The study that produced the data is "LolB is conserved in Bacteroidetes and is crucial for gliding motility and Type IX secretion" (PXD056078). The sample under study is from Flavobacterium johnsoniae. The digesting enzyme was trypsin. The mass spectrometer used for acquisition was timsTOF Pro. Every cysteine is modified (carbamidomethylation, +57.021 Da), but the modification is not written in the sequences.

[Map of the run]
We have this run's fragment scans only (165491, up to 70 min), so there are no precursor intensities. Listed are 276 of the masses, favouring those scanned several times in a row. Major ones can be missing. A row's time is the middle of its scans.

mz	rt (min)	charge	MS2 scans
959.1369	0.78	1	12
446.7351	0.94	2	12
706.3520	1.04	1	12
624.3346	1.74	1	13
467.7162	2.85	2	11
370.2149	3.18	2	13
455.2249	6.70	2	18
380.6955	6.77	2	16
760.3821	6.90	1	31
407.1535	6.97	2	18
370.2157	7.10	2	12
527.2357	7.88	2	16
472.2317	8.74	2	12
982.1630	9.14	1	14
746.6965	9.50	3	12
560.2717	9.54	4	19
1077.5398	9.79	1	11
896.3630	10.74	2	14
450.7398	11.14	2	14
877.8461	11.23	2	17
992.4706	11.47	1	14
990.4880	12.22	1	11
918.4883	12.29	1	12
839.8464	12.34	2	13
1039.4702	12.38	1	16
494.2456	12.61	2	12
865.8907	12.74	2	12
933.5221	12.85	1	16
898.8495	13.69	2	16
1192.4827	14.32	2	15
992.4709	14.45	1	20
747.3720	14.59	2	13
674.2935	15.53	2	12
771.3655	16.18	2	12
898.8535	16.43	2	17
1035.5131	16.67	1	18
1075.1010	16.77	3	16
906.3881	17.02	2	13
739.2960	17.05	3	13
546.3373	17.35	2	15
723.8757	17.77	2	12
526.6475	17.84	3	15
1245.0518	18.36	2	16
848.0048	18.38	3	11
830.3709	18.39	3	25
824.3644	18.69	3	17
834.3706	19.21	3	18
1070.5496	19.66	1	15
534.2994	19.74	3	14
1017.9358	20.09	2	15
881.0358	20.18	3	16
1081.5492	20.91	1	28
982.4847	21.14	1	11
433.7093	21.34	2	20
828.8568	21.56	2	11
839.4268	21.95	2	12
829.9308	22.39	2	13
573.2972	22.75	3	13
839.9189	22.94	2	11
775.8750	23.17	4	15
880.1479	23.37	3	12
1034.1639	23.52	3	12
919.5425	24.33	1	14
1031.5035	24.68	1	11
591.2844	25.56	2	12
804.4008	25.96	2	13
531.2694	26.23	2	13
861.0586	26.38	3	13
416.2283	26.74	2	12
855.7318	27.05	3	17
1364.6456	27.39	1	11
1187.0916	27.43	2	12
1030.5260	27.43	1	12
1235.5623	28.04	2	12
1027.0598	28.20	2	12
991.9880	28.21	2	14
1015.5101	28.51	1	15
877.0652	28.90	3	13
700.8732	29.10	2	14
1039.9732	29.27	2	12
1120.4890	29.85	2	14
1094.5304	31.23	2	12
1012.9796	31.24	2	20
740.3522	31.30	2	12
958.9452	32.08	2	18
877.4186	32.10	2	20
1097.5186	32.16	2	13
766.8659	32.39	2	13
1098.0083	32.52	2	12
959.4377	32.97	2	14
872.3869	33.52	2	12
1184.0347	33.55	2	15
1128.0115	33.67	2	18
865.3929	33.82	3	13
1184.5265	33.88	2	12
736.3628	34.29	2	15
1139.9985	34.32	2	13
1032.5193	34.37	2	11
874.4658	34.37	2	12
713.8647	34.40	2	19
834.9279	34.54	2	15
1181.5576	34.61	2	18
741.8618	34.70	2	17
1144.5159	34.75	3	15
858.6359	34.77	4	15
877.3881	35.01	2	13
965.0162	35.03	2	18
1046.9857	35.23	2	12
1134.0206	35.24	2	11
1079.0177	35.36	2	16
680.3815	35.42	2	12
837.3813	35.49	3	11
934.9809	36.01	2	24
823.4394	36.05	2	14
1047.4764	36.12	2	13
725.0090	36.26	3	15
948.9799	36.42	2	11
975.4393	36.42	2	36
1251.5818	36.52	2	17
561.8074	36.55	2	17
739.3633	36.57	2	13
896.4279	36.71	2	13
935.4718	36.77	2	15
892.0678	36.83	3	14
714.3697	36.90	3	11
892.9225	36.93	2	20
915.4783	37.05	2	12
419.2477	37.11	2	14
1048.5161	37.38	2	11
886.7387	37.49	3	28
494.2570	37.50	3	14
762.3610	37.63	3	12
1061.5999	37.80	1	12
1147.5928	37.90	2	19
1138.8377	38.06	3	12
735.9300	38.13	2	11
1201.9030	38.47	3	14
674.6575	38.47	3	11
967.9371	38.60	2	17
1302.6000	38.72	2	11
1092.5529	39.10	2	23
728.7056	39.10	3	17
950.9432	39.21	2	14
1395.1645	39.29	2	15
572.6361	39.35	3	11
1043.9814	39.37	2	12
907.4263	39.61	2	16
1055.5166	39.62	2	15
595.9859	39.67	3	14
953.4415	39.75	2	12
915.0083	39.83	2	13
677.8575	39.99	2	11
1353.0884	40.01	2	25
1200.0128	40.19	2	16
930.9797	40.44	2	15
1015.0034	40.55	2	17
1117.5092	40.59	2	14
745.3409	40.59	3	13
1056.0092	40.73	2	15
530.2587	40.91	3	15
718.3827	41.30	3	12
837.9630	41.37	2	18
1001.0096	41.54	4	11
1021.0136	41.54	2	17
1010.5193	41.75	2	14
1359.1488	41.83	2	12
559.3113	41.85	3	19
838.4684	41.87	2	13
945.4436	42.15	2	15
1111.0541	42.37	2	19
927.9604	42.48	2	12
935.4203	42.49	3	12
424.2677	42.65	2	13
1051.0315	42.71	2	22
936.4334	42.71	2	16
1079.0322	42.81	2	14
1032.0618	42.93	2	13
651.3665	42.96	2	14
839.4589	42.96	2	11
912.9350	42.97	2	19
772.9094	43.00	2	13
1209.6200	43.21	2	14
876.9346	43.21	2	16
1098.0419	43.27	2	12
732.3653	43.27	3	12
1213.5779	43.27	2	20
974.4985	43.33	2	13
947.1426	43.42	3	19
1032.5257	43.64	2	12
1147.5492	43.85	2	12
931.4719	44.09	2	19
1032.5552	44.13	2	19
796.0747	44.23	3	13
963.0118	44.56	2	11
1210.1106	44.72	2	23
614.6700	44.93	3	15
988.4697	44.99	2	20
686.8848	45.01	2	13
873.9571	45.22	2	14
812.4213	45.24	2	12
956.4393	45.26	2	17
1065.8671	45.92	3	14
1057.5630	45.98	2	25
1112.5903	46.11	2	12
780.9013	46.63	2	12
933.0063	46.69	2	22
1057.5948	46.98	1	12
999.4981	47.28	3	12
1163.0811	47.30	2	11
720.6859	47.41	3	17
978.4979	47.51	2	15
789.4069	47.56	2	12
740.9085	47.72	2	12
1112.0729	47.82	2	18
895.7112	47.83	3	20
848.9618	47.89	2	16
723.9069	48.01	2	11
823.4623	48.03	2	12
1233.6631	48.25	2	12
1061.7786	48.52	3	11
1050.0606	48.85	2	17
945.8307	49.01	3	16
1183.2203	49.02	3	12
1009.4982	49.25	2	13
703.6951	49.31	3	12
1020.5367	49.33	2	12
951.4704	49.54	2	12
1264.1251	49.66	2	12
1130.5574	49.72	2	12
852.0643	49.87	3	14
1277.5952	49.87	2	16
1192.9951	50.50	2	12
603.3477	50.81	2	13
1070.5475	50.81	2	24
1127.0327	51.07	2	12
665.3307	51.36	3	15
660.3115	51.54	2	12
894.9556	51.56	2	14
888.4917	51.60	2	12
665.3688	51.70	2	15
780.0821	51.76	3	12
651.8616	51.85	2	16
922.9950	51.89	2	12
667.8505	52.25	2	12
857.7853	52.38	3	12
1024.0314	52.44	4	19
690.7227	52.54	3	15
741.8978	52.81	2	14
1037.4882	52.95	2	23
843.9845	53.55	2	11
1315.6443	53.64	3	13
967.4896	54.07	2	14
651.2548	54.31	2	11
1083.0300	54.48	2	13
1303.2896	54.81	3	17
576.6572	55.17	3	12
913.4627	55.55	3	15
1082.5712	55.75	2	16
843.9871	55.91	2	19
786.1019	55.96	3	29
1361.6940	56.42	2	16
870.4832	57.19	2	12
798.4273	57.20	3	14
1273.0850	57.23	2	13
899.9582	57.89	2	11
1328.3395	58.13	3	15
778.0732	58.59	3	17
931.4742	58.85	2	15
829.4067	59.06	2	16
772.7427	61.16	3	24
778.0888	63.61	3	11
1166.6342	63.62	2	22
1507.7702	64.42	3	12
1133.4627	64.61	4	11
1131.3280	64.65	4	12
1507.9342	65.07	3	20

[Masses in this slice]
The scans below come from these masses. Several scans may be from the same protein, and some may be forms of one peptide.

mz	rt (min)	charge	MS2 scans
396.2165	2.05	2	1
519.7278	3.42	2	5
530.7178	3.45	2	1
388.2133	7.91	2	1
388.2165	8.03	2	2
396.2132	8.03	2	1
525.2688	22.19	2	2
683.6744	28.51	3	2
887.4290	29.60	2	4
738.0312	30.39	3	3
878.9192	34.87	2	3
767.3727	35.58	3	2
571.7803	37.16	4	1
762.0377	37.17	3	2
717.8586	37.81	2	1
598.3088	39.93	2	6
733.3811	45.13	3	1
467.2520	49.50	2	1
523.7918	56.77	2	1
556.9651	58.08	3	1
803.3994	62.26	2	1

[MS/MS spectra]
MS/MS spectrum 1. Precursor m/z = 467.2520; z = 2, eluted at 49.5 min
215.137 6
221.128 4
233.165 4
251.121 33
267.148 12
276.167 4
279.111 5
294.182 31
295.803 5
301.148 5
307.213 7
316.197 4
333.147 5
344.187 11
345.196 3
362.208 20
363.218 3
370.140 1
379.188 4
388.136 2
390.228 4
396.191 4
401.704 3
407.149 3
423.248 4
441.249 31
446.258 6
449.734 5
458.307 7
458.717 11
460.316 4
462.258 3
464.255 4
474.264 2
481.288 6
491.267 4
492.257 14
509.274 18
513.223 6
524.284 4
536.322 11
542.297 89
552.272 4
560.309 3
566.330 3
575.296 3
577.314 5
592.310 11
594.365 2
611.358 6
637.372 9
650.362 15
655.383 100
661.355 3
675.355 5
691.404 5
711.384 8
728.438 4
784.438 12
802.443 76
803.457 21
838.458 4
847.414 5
Peak labels:
  215.137 internal LT
  251.121 a2
  279.111 b2
  294.182 y2
  362.208 internal FLT
  396.191 internal TFF
  441.249 y3
  509.274 internal FLTF
  524.284 y4-18
  542.297 y4
  637.372 y5-18
  655.383 y5
  784.438 y6-18
  802.443 y6
Match: MFLTFFK
Chance of being right: 99%
Protein: NADH dehydrogenase subunit L (nuoL, A5FKJ6)

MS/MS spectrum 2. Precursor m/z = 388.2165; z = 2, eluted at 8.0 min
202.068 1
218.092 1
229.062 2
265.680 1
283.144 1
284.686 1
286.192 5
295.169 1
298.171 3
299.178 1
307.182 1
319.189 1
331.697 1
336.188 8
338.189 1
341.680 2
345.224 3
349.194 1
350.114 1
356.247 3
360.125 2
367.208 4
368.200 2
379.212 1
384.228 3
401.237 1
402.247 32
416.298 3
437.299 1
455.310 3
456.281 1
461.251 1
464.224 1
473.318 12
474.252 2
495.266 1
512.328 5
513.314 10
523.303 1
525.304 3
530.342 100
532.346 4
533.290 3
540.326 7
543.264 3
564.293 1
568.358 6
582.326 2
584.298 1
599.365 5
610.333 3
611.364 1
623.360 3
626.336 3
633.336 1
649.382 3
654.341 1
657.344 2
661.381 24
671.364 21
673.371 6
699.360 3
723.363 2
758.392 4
Peak labels:
  218.092 a2
  229.062 b2-17
  286.192 y2-17
  379.212 precursor-18(2+)
  416.298 y3
  455.310 y4-18
  473.318 y4
  513.314 y5-17
  530.342 y5
  661.381 y6
Match: NMGGLRK
Chance of being right: 99%
Protein: NADH dehydrogenase subunit L (nuoL, A5FKJ6)

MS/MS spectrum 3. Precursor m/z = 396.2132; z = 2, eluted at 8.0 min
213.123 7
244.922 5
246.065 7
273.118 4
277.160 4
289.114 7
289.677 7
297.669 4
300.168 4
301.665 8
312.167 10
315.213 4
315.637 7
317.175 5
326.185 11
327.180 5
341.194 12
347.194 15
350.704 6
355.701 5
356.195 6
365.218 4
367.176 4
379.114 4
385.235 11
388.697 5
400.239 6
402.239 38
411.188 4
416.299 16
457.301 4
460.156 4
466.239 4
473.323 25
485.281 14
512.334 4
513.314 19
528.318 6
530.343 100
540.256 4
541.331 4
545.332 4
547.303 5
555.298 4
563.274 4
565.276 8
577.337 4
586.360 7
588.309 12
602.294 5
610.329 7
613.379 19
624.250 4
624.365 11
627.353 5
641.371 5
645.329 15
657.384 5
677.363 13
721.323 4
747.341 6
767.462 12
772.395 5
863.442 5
Compared with scan 2, the neutral mass is about 15.99 Da heavier. The peaks in common include scan 2's y3, y4 and y5. Shifted by that mass: scan 2's y6 to 677.363.
Peak labels:
  416.299 y3
  473.323 y4
  513.314 y5-17
  530.343 y5
  613.379 y6-64
  677.363 y6
Match: NM[Oxidation]GGLRK
Chance of being right: 95%
Protein: NADH dehydrogenase subunit L (nuoL, A5FKJ6)

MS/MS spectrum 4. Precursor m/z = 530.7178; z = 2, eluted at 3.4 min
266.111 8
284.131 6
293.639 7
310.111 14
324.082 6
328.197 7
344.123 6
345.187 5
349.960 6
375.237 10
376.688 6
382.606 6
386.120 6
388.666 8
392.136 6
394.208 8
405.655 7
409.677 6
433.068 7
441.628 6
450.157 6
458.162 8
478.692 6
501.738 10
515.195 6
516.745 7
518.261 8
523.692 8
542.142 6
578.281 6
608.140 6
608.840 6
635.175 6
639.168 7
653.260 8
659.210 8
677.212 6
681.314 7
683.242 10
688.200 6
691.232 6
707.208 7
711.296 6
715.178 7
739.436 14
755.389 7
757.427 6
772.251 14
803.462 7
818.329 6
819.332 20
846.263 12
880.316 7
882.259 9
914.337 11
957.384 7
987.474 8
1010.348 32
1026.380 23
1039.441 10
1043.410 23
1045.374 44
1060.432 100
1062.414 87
Peak labels:
  518.261 y5
  681.314 y6
  772.251 b6
  818.329 y7
  914.337 b8
  1060.432 precursor
Match: NQDYNDAAK and a sodium ion in place of a proton (+21.982 Da), position not fixed by the fragments
Chance of being right: 40%
Protein: NADH dehydrogenase subunit L (nuoL, A5FKJ6), if the peptide is right

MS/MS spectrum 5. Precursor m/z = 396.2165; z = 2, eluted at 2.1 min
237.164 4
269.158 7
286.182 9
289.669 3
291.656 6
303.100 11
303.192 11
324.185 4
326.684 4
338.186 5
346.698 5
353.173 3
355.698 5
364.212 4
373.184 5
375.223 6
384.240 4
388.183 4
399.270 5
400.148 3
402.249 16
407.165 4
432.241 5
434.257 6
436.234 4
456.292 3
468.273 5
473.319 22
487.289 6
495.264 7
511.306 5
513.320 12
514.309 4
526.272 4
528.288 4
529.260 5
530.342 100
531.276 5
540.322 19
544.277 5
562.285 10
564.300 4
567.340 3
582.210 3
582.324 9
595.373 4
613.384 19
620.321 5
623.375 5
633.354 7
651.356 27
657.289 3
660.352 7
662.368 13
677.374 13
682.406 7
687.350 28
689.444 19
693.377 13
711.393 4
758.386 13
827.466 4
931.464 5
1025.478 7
Same precursor as scan 3, but 6 min earlier. Shared peaks include scan 3's y4, y5 and y6.
Peak labels:
  237.164 y4(2+)
  286.182 y2-17
  364.212 precursor-64(2+)
  399.270 y3-17
  456.292 y4-17
  473.319 y4
  513.320 y5-17
  530.342 y5
  660.352 y6-17
  677.374 y6
Match: NM[Oxidation]GGLRK
Chance of being right: 85%
Protein: NADH dehydrogenase subunit L (nuoL, A5FKJ6)

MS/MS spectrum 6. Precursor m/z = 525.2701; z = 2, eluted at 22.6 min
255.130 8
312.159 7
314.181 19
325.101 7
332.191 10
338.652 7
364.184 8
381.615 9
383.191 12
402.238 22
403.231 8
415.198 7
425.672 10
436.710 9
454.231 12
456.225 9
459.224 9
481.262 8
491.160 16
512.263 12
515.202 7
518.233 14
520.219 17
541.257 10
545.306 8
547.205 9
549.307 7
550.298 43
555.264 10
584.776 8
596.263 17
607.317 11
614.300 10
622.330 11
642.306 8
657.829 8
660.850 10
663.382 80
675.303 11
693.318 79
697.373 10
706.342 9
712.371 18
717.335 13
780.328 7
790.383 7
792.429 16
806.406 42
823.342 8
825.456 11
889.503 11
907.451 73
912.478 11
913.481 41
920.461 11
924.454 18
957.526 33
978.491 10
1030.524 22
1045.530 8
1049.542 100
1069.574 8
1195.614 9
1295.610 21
Peak labels:
  314.181 y3-18
  332.191 y3
  454.231 y8(2+)
  550.298 y5
  663.382 y6
  792.429 y7
  907.451 y8
  978.491 y9
Match: AAN[Deamidated]ELAFQGK
Chance of being right: 98%
Protein: NADH dehydrogenase subunit L (nuoL, A5FKJ6)

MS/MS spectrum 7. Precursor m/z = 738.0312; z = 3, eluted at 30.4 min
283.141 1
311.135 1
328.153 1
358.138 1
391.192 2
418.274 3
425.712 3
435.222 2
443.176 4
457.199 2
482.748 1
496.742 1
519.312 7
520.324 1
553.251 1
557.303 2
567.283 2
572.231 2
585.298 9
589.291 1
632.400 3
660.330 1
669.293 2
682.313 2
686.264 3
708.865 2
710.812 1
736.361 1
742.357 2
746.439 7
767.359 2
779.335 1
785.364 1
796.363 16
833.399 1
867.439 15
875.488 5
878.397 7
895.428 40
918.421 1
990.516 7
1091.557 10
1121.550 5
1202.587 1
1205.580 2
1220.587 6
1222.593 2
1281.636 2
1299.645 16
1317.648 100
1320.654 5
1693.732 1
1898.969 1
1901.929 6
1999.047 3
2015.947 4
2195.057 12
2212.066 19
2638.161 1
Peak labels:
  283.141 a2
  311.135 b2
  418.274 y4
  443.176 internal PETD
  457.199 internal QDNV
  496.742 b8(2+)
  519.312 y5
  567.283 b4
  632.400 y6
  669.293 b11(2+)
  682.313 b5
  686.264 internal PETDEN
  708.865 y13(2+)
  746.439 y7
  779.335 b6-17
  796.363 b6
  867.439 a7
  875.488 y8
  878.397 b7-17
  895.428 b7
  990.516 y9
  1091.557 y10
  1202.587 y11-18
  1220.587 y11
  1222.593 b10
  1299.645 y12-18
  1317.648 y12
  1901.929 y17
  2212.066 precursor
Match: YFKQDNVPETDENITGLTK
Chance of being right: 99%
Protein: NADH dehydrogenase subunit L (nuoL, A5FKJ6)

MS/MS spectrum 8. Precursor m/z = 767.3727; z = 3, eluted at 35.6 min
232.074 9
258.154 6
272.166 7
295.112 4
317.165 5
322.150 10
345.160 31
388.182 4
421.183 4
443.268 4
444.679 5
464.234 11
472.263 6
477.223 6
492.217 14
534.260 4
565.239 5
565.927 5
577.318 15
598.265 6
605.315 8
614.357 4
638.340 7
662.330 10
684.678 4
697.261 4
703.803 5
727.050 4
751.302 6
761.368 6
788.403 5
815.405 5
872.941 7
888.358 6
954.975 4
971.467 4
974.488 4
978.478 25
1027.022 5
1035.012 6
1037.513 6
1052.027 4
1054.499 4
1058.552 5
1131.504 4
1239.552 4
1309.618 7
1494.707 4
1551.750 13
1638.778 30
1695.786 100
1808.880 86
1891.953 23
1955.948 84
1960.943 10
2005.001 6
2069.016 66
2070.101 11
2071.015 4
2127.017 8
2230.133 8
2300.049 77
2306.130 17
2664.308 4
Peak labels:
  232.074 b2
  258.154 y2-64
  317.165 a3
  322.150 y2
  345.160 b3
  444.679 y7(2+)
  492.217 y8-18(2+)
  565.239 y4
  577.318 a5
  598.265 y10(2+)
  605.315 b5
  662.330 b6
  751.302 y6
  761.368 precursor-18(3+)
  888.358 y7
  974.488 b10-18
  978.478 y18(2+)
  1035.012 y19(2+)
  1054.499 b20-18(2+)
  1494.707 y13
  1551.750 y14
  1638.778 y15
  1695.786 y16
  1808.880 y17
  1955.948 y18
  1960.943 b19-18
  2069.016 y19
Match: ACLFLGSGSVIHGLHGEQDM[Oxidation]R
Chance of being right: 99%
Protein: NADH dehydrogenase subunit L (nuoL, A5FKJ6)

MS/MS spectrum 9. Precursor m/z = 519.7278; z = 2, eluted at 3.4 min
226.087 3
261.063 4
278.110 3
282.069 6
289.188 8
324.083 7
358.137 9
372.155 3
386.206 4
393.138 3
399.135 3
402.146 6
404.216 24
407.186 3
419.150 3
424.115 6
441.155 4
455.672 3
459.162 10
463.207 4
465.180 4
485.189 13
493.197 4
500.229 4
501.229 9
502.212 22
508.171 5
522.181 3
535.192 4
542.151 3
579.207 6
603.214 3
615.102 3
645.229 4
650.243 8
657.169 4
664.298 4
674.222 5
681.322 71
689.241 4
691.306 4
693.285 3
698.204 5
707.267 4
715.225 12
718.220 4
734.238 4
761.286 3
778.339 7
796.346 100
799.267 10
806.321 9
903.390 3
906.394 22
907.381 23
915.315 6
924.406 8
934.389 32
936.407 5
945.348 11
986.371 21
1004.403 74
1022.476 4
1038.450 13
Peak labels:
  289.188 y3
  358.137 b3
  372.155 internal NDAA
  386.206 y4-18
  404.216 y4
  501.229 y5-17
  508.171 internal DYND
  664.298 y6-17
  681.322 y6
  778.339 y7-18
  796.346 y7
  906.394 y8-18
  907.381 y8-17
  924.406 y8
  1038.450 precursor
Match: NQDYNDAAK
Chance of being right: 99%
Protein: NADH dehydrogenase subunit L (nuoL, A5FKJ6)

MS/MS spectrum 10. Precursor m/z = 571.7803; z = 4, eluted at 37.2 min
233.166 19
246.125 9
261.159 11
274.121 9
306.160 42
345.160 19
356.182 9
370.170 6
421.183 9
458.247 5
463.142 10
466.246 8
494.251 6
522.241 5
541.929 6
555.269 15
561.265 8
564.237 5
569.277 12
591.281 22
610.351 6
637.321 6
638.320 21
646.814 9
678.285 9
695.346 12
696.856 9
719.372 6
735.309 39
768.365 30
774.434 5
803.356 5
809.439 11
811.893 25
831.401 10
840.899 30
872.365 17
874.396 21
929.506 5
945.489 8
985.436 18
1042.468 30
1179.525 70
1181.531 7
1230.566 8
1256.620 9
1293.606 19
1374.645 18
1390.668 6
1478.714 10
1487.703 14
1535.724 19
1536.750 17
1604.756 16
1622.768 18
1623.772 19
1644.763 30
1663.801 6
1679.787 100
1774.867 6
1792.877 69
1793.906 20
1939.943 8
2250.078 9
Against scan 8, the neutral mass is about 16.00 Da lighter. The peaks in common include scan 8's b3. Moved by the same mass: scan 8's y6 to 735.309, y7 to 872.365, y13 to 1478.714, y14 to 1535.724, y15 to 1622.768.
Peak labels:
  233.166 internal LF-28
  246.125 internal CL-28
  261.159 internal LF
  274.121 internal CL
  306.160 y2
  345.160 b3
  421.183 y3
  646.814 y11(2+)
  678.285 y5
  735.309 y6
  768.365 y14(2+)
  811.893 y15(2+)
  831.401 y16-18(2+)
  872.365 y7
  985.436 y8
  1042.468 y9
  1179.525 y10
  1374.645 y12-17
  1478.714 y13
  1535.724 y14
  1604.756 y15-18
  1622.768 y15
  1623.772 y15+i
  1679.787 y16
  1774.867 y17-18
  1792.877 y17
  1939.943 y18
Match: ACLFLGSGSVIHGLHGEQDMR
Chance of being right: 99%
Protein: NADH dehydrogenase subunit L (nuoL, A5FKJ6)

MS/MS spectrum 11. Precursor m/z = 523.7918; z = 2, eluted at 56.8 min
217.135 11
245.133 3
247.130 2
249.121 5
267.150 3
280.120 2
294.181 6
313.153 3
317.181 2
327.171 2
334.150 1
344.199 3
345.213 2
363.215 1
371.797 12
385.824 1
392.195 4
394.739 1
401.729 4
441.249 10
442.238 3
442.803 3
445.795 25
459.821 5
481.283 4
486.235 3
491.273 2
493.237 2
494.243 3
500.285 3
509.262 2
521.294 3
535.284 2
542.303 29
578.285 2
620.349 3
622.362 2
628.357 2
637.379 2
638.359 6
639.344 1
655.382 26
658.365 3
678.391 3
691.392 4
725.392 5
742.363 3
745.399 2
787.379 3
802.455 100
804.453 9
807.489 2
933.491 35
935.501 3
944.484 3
Relative to scan 1, this peptide measures about 113.08 Da heavier. The peaks in common include scan 1's y2, y3, y4, y5 and y6. Moved by the same mass: that scan's b2 to 392.195 (b3 here).
Peak labels:
  217.135 a2
  245.133 b2
  294.181 y2
  392.195 b3
  401.729 y6(2+)
  441.249 y3
  542.303 y4
  637.379 y5-18
  638.359 y5-17
  655.382 y5
  802.455 y6
  933.491 y7
Match: LMFLTFFK
Chance of being right: 99%
Protein: NADH dehydrogenase subunit L (nuoL, A5FKJ6)

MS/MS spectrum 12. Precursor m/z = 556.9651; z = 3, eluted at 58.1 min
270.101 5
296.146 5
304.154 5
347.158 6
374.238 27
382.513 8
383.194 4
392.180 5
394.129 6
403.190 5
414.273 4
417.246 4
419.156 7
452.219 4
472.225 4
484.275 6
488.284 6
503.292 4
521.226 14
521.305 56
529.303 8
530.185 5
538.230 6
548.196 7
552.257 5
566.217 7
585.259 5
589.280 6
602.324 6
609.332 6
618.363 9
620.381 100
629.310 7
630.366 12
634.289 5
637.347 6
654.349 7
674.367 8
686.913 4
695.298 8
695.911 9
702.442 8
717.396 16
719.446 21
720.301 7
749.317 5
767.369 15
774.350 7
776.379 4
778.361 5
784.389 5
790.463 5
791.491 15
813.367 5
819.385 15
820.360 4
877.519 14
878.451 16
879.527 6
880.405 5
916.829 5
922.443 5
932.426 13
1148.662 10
Peak labels:
  374.238 y4
  392.180 b3
  521.226 b4
  521.305 y5
  620.381 y6
  695.911 y14(2+)
  719.446 y7
  877.519 y9
  932.426 b9-18
  1148.662 y12
Match: DYIETGLSAVVFGLGK
Chance of being right: 99%
Protein: NADH dehydrogenase subunit L (nuoL, A5FKJ6)

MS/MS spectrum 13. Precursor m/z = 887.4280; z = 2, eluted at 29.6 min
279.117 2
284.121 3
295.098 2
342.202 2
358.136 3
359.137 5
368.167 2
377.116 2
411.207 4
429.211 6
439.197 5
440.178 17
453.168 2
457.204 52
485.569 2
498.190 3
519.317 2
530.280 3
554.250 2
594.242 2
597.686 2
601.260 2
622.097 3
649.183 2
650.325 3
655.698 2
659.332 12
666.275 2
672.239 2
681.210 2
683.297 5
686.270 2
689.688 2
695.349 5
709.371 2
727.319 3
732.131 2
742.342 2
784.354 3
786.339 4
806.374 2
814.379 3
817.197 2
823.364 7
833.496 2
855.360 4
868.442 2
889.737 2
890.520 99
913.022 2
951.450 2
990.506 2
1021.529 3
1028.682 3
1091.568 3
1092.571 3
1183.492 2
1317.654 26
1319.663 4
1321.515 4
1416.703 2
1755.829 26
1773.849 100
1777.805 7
Against scan 7, the neutral mass is about 438.23 Da lighter. Shared peaks include scan 7's y5, y9, y10 and y12. Shifted by that mass: scan 7's b6 to 358.136 (b3 here), b7 to 457.204 (b4 here), b10 to 784.354 (b7 here).
Peak labels:
  358.136 b3
  429.211 a4
  439.197 b4-18
  440.178 b4-17
  457.204 b4
  519.317 y5
  554.250 b5
  650.325 y12-18(2+)
  659.332 y12(2+)
  666.275 b6-17
  683.297 b6
  784.354 b7
  814.379 y15-18(2+)
  990.506 y9
  1091.568 y10
  1092.571 y10+i
  1317.654 y12
  1416.703 y13
  1773.849 precursor
Match: QDNVPETDENITGLTK
Chance of being right: 90%
Protein: NADH dehydrogenase subunit L (nuoL, A5FKJ6)

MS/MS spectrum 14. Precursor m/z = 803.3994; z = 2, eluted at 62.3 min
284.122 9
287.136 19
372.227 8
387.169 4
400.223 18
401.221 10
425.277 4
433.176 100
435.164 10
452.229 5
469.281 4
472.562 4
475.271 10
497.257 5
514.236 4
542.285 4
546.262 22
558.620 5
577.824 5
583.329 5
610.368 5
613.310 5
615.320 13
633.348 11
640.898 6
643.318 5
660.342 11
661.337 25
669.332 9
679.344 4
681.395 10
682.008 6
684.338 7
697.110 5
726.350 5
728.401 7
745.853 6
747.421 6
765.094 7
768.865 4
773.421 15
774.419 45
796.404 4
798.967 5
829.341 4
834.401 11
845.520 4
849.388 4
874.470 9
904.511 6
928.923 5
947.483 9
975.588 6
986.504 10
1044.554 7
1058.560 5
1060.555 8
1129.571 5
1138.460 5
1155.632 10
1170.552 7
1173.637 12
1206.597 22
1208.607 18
Peak labels:
  287.136 b3
  372.227 a4
  400.223 b4
  401.221 internal TWL
  433.176 y4
  546.262 y5
  610.368 b6
  661.337 internal PLYTW
  773.421 b7
  774.419 internal PLYTWL
  874.470 b8
  1060.555 b9
  1155.632 b10-18
  1173.637 b10
  1206.597 y10
Match: SAQIPLYTWLPDAM
Chance of being right: 99%
Protein: NADH dehydrogenase subunit L (nuoL, A5FKJ6)

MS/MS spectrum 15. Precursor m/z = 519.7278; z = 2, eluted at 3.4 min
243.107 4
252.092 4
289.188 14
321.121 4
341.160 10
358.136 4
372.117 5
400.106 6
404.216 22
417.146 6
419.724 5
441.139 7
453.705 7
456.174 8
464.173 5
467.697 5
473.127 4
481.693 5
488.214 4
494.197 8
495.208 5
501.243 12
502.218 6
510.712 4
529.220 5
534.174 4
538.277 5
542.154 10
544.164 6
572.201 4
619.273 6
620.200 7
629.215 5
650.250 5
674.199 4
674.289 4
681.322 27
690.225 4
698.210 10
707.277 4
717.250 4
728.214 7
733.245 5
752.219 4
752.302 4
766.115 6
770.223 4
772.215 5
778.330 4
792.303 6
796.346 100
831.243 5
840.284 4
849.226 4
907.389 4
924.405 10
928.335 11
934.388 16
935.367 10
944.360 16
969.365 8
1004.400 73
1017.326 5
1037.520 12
Same precursor as scan 9 and at about the same time. The peaks in common include scan 9's b3, y3, y4, y6, y7 and y8.
Peak labels:
  243.107 b2
  289.188 y3
  341.160 y6(2+)
  358.136 b3
  404.216 y4
  453.705 y8-18(2+)
  681.322 y6
  733.245 b6-17
  778.330 y7-18
  796.346 y7
  907.389 y8-17
  924.405 y8
Match: NQDYNDAAK
Chance of being right: 99%
Protein: NADH dehydrogenase subunit L (nuoL, A5FKJ6)

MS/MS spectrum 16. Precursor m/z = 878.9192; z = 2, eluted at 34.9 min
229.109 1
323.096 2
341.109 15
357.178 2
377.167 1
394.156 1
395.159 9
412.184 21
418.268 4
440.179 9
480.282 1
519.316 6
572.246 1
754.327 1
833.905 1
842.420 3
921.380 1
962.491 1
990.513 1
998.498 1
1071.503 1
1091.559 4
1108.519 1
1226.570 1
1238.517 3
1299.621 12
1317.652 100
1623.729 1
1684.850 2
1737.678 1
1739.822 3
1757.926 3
Against scan 13, this peptide measures about 17.02 Da lighter. The peaks in common include that scan's y5, y9, y10 and y12. Shifted by that mass: that scan's b3 to 341.109, b4 to 440.179.
Peak labels:
  323.096 b3-18
  341.109 b3
  357.178 internal ENI
  412.184 a4
  418.268 y4
  440.179 b4
  519.316 y5
  990.513 y9
  1091.559 y10
  1238.517 b11
  1317.652 y12
Match: [Gln->pyro-Glu]-QDNVPETDENITGLTK
Chance of being right: 90%
Protein: NADH dehydrogenase subunit L (nuoL, A5FKJ6)

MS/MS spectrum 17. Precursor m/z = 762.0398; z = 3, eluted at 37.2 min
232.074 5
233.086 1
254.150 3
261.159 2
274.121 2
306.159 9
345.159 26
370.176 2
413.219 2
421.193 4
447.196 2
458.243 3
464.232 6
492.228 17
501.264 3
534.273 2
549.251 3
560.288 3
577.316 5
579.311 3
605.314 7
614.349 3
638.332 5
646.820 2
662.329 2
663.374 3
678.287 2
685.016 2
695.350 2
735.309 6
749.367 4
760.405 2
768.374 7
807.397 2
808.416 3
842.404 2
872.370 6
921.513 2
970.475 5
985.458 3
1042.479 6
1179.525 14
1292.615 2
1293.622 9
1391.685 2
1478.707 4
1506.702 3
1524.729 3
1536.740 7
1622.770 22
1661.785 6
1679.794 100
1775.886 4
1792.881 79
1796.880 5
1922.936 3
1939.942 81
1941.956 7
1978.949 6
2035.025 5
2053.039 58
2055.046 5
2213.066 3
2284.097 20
Same neutral mass as scan 10, in a different charge state and at about the same time. The peaks in common include that scan's y10, y11(2+), y13, y14(2+), y15, y16, y17 and y18.
Peak labels:
  232.074 b2
  261.159 internal LF
  274.121 internal CL
  306.159 y2
  345.159 b3
  421.193 y3
  464.232 a4
  492.228 b4
  534.273 internal CLFL
  549.251 y4
  577.316 a5
  605.314 b5
  646.820 y11(2+)
  662.329 b6
  678.287 y5
  685.016 y19(3+)
  735.309 y6
  749.367 b7
  768.374 y14(2+)
  872.370 y7
  970.475 y18(2+)
  985.458 y8
  1042.479 y9
  1179.525 y10
  1292.615 y11
  1391.685 y12
  1478.707 y13
  1622.770 y15
  1661.785 y16-18
  1679.794 y16
  1792.881 y17
  1922.936 y18-17
  1939.942 y18
  1978.949 b19
  2035.025 y19-18
  2053.039 y19
  2213.066 y20
  2284.097 precursor
Match: ACLFLGSGSVIHGLHGEQDMR
Chance of being right: 99%
Protein: NADH dehydrogenase subunit L (nuoL, A5FKJ6)

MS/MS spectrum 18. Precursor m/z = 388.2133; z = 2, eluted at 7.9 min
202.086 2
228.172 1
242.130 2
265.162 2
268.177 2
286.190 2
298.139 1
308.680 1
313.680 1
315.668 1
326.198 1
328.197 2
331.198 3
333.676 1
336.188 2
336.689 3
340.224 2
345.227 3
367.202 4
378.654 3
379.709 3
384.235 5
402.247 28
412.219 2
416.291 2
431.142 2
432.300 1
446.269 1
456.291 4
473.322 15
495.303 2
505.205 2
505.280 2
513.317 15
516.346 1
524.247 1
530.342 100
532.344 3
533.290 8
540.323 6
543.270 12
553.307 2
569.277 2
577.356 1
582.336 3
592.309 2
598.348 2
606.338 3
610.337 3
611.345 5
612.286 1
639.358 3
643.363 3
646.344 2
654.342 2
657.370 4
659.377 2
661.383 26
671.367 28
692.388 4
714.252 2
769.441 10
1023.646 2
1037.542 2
Same precursor as scan 2 and at about the same time. The peaks in common include that scan's y3, y4, y5 and y6.
Peak labels:
  286.190 y2-17
  331.198 y6(2+)
  379.709 precursor-17(2+)
  384.235 internal GGLR
  416.291 y3
  456.291 y4-17
  473.322 y4
  513.317 y5-17
  530.342 y5
  612.286 b6-17
  661.383 y6
Match: NMGGLRK
Chance of being right: 95%
Protein: NADH dehydrogenase subunit L (nuoL, A5FKJ6)

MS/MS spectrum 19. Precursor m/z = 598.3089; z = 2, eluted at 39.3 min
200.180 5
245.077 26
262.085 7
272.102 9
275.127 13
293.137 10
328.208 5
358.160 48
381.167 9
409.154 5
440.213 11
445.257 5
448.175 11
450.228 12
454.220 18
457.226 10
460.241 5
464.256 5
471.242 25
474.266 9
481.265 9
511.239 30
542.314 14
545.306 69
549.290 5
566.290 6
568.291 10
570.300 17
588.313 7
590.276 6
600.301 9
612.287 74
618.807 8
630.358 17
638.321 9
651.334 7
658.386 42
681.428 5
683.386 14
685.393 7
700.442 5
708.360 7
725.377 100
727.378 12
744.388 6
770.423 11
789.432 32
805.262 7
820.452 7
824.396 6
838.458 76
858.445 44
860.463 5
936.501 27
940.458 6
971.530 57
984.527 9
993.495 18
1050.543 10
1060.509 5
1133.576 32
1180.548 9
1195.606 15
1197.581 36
Peak labels:
  245.077 b2
  275.127 y2-18
  293.137 y2
  358.160 b3
  471.242 b4
  511.239 y4
  612.287 y5
  725.377 y6
  820.452 y7-18
  838.458 y7
  1195.606 precursor
Match: DEILLTAFHH
Chance of being right: 99%
Protein: NADH dehydrogenase subunit L (nuoL, A5FKJ6)

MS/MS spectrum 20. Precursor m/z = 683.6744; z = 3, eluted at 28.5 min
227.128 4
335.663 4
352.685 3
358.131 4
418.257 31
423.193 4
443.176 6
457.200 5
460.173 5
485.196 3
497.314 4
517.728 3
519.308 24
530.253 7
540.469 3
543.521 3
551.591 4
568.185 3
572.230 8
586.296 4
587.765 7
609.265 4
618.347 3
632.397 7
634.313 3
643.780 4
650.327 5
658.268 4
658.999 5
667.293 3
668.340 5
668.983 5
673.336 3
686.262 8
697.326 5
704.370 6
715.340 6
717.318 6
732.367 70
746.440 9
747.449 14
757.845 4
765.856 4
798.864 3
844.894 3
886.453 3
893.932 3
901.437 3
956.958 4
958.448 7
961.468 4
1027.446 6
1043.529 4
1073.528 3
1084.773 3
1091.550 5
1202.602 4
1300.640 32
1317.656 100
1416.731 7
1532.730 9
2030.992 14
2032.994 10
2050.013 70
Against scan 7, the neutral mass is about 163.07 Da lighter. The peaks in common include scan 7's y5, y6, y7, y10 and y12. Moved by the same mass, divided by the ion's charge: scan 7's b7 to 732.367 (b6 here), b11(2+) to 587.765 (b10(2+) here).
Peak labels:
  443.176 internal PETD
  457.200 internal QDNV
  519.308 y5
  530.253 b9(2+)
  587.765 b10(2+)
  632.397 y6
  643.780 b11-17(2+)
  650.327 y12-18(2+)
  686.262 internal PETDEN
  704.370 a6
  715.340 b6-17
  732.367 b6
  746.440 y7
  765.856 b13(2+)
  844.894 b15(2+)
  901.437 b16(2+)
  958.448 b8
  1073.528 y10-18
  1091.550 y10
  1202.602 y11-18
  1300.640 y12-17
  1317.656 y12
  1416.731 y13
Match: FKQDNVPETDENITGLTK
Chance of being right: 99%
Protein: NADH dehydrogenase subunit L (nuoL, A5FKJ6)

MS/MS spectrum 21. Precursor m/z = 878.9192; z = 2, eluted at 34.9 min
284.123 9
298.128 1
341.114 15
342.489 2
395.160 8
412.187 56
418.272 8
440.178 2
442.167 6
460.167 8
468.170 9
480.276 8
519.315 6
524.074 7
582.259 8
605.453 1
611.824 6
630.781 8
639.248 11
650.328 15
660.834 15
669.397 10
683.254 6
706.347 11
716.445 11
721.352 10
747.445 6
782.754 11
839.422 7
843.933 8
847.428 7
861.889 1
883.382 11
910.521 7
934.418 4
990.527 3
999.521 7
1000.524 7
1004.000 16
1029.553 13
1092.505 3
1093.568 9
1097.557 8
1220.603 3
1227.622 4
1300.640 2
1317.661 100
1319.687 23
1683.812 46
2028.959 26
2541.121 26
The same precursor as scan 16 and at about the same time. The peaks in common include that scan's b3, b4, y4, y5, y9 and y12.
Peak labels:
  341.114 b3
  412.187 a4
  418.272 y4
  440.178 b4
  460.167 internal TDEN
  519.315 y5
  650.328 y12-18(2+)
  990.527 y9
  1220.603 y11
  1300.640 y12-17
  1317.661 y12
Match: [Gln->pyro-Glu]-QDNVPETDENITGLTK
Chance of being right: 90%
Protein: NADH dehydrogenase subunit L (nuoL, A5FKJ6)

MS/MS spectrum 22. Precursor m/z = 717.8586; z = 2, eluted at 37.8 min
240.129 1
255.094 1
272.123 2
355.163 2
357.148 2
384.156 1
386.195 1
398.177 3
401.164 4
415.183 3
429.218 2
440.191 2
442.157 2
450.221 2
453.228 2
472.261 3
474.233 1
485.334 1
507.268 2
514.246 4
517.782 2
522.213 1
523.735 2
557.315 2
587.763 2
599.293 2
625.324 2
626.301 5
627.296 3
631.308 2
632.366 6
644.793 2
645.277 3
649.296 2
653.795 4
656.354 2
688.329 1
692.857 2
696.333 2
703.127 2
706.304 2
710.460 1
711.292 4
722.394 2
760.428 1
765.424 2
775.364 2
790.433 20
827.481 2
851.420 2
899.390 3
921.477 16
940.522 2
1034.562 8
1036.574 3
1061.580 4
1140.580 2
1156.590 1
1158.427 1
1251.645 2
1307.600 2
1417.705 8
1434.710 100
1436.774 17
Peak labels: nothing assigned
Match: unknown

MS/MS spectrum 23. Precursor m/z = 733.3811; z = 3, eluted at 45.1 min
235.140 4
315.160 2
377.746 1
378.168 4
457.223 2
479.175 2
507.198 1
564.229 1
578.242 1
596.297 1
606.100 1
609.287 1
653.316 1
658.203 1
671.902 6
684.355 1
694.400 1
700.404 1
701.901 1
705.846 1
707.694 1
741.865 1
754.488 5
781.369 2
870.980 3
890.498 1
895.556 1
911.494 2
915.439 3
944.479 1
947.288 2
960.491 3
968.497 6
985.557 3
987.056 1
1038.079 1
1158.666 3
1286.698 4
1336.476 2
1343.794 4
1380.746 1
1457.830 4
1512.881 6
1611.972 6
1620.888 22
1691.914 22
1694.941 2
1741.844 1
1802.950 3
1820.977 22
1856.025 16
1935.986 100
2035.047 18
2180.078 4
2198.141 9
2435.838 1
Peak labels:
  235.140 a2
  378.168 b3
  479.175 internal DEAY
  578.242 b5
  671.902 y12(2+)
  960.491 b17-17(2+)
  968.497 y17(2+)
  1158.666 y10
  1457.830 y13
  1620.888 y14
  1691.914 y15
  1802.950 y16-18
  1820.977 y16
  1935.986 y17
  2035.047 y18
Match: YVDEAYDAIFVRPVNALSR
Chance of being right: 90%
Protein: NADH dehydrogenase subunit L (nuoL, A5FKJ6)

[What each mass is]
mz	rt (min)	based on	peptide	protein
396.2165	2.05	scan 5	NM[Oxidation]GGLRK	nuoL
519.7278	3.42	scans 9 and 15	NQDYNDAAK	nuoL
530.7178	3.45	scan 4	NQDYNDAAK plus a sodium ion in place of a proton (+21.982 Da), site not determined (only a guess)	nuoL, if the peptide is right
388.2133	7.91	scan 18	NMGGLRK	nuoL
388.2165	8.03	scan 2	NMGGLRK	nuoL
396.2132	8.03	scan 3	NM[Oxidation]GGLRK	nuoL
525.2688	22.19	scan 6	AAN[Deamidated]ELAFQGK	nuoL
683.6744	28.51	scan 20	FKQDNVPETDENITGLTK	nuoL
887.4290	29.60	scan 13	QDNVPETDENITGLTK	nuoL
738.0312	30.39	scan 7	YFKQDNVPETDENITGLTK	nuoL
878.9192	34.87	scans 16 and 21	[Gln->pyro-Glu]-QDNVPETDENITGLTK	nuoL
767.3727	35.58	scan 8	ACLFLGSGSVIHGLHGEQDM[Oxidation]R	nuoL
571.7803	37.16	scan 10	ACLFLGSGSVIHGLHGEQDMR	nuoL
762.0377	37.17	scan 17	ACLFLGSGSVIHGLHGEQDMR	nuoL
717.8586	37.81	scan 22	unlabelled	-
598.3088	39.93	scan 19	DEILLTAFHH	nuoL
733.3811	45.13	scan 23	YVDEAYDAIFVRPVNALSR	nuoL
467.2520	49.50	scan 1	MFLTFFK	nuoL
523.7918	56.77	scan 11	LMFLTFFK	nuoL
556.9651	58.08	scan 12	DYIETGLSAVVFGLGK	nuoL
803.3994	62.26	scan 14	SAQIPLYTWLPDAM	nuoL

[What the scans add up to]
- Scans 1, 2, 3, 5, 6, 7, 8, 9, 10, 11, 12, 13, 14, 15, 16, 17, 18, 19, 20, 21 and 23: 13 peptides of NADH dehydrogenase subunit L (nuoL, A5FKJ6). These scans cover residues 161-169, 231-244, 344-371, 400-409, 431-438, 526-544, 551-569 and 573-598 of its 627 residues. Scan 4 may belong here too.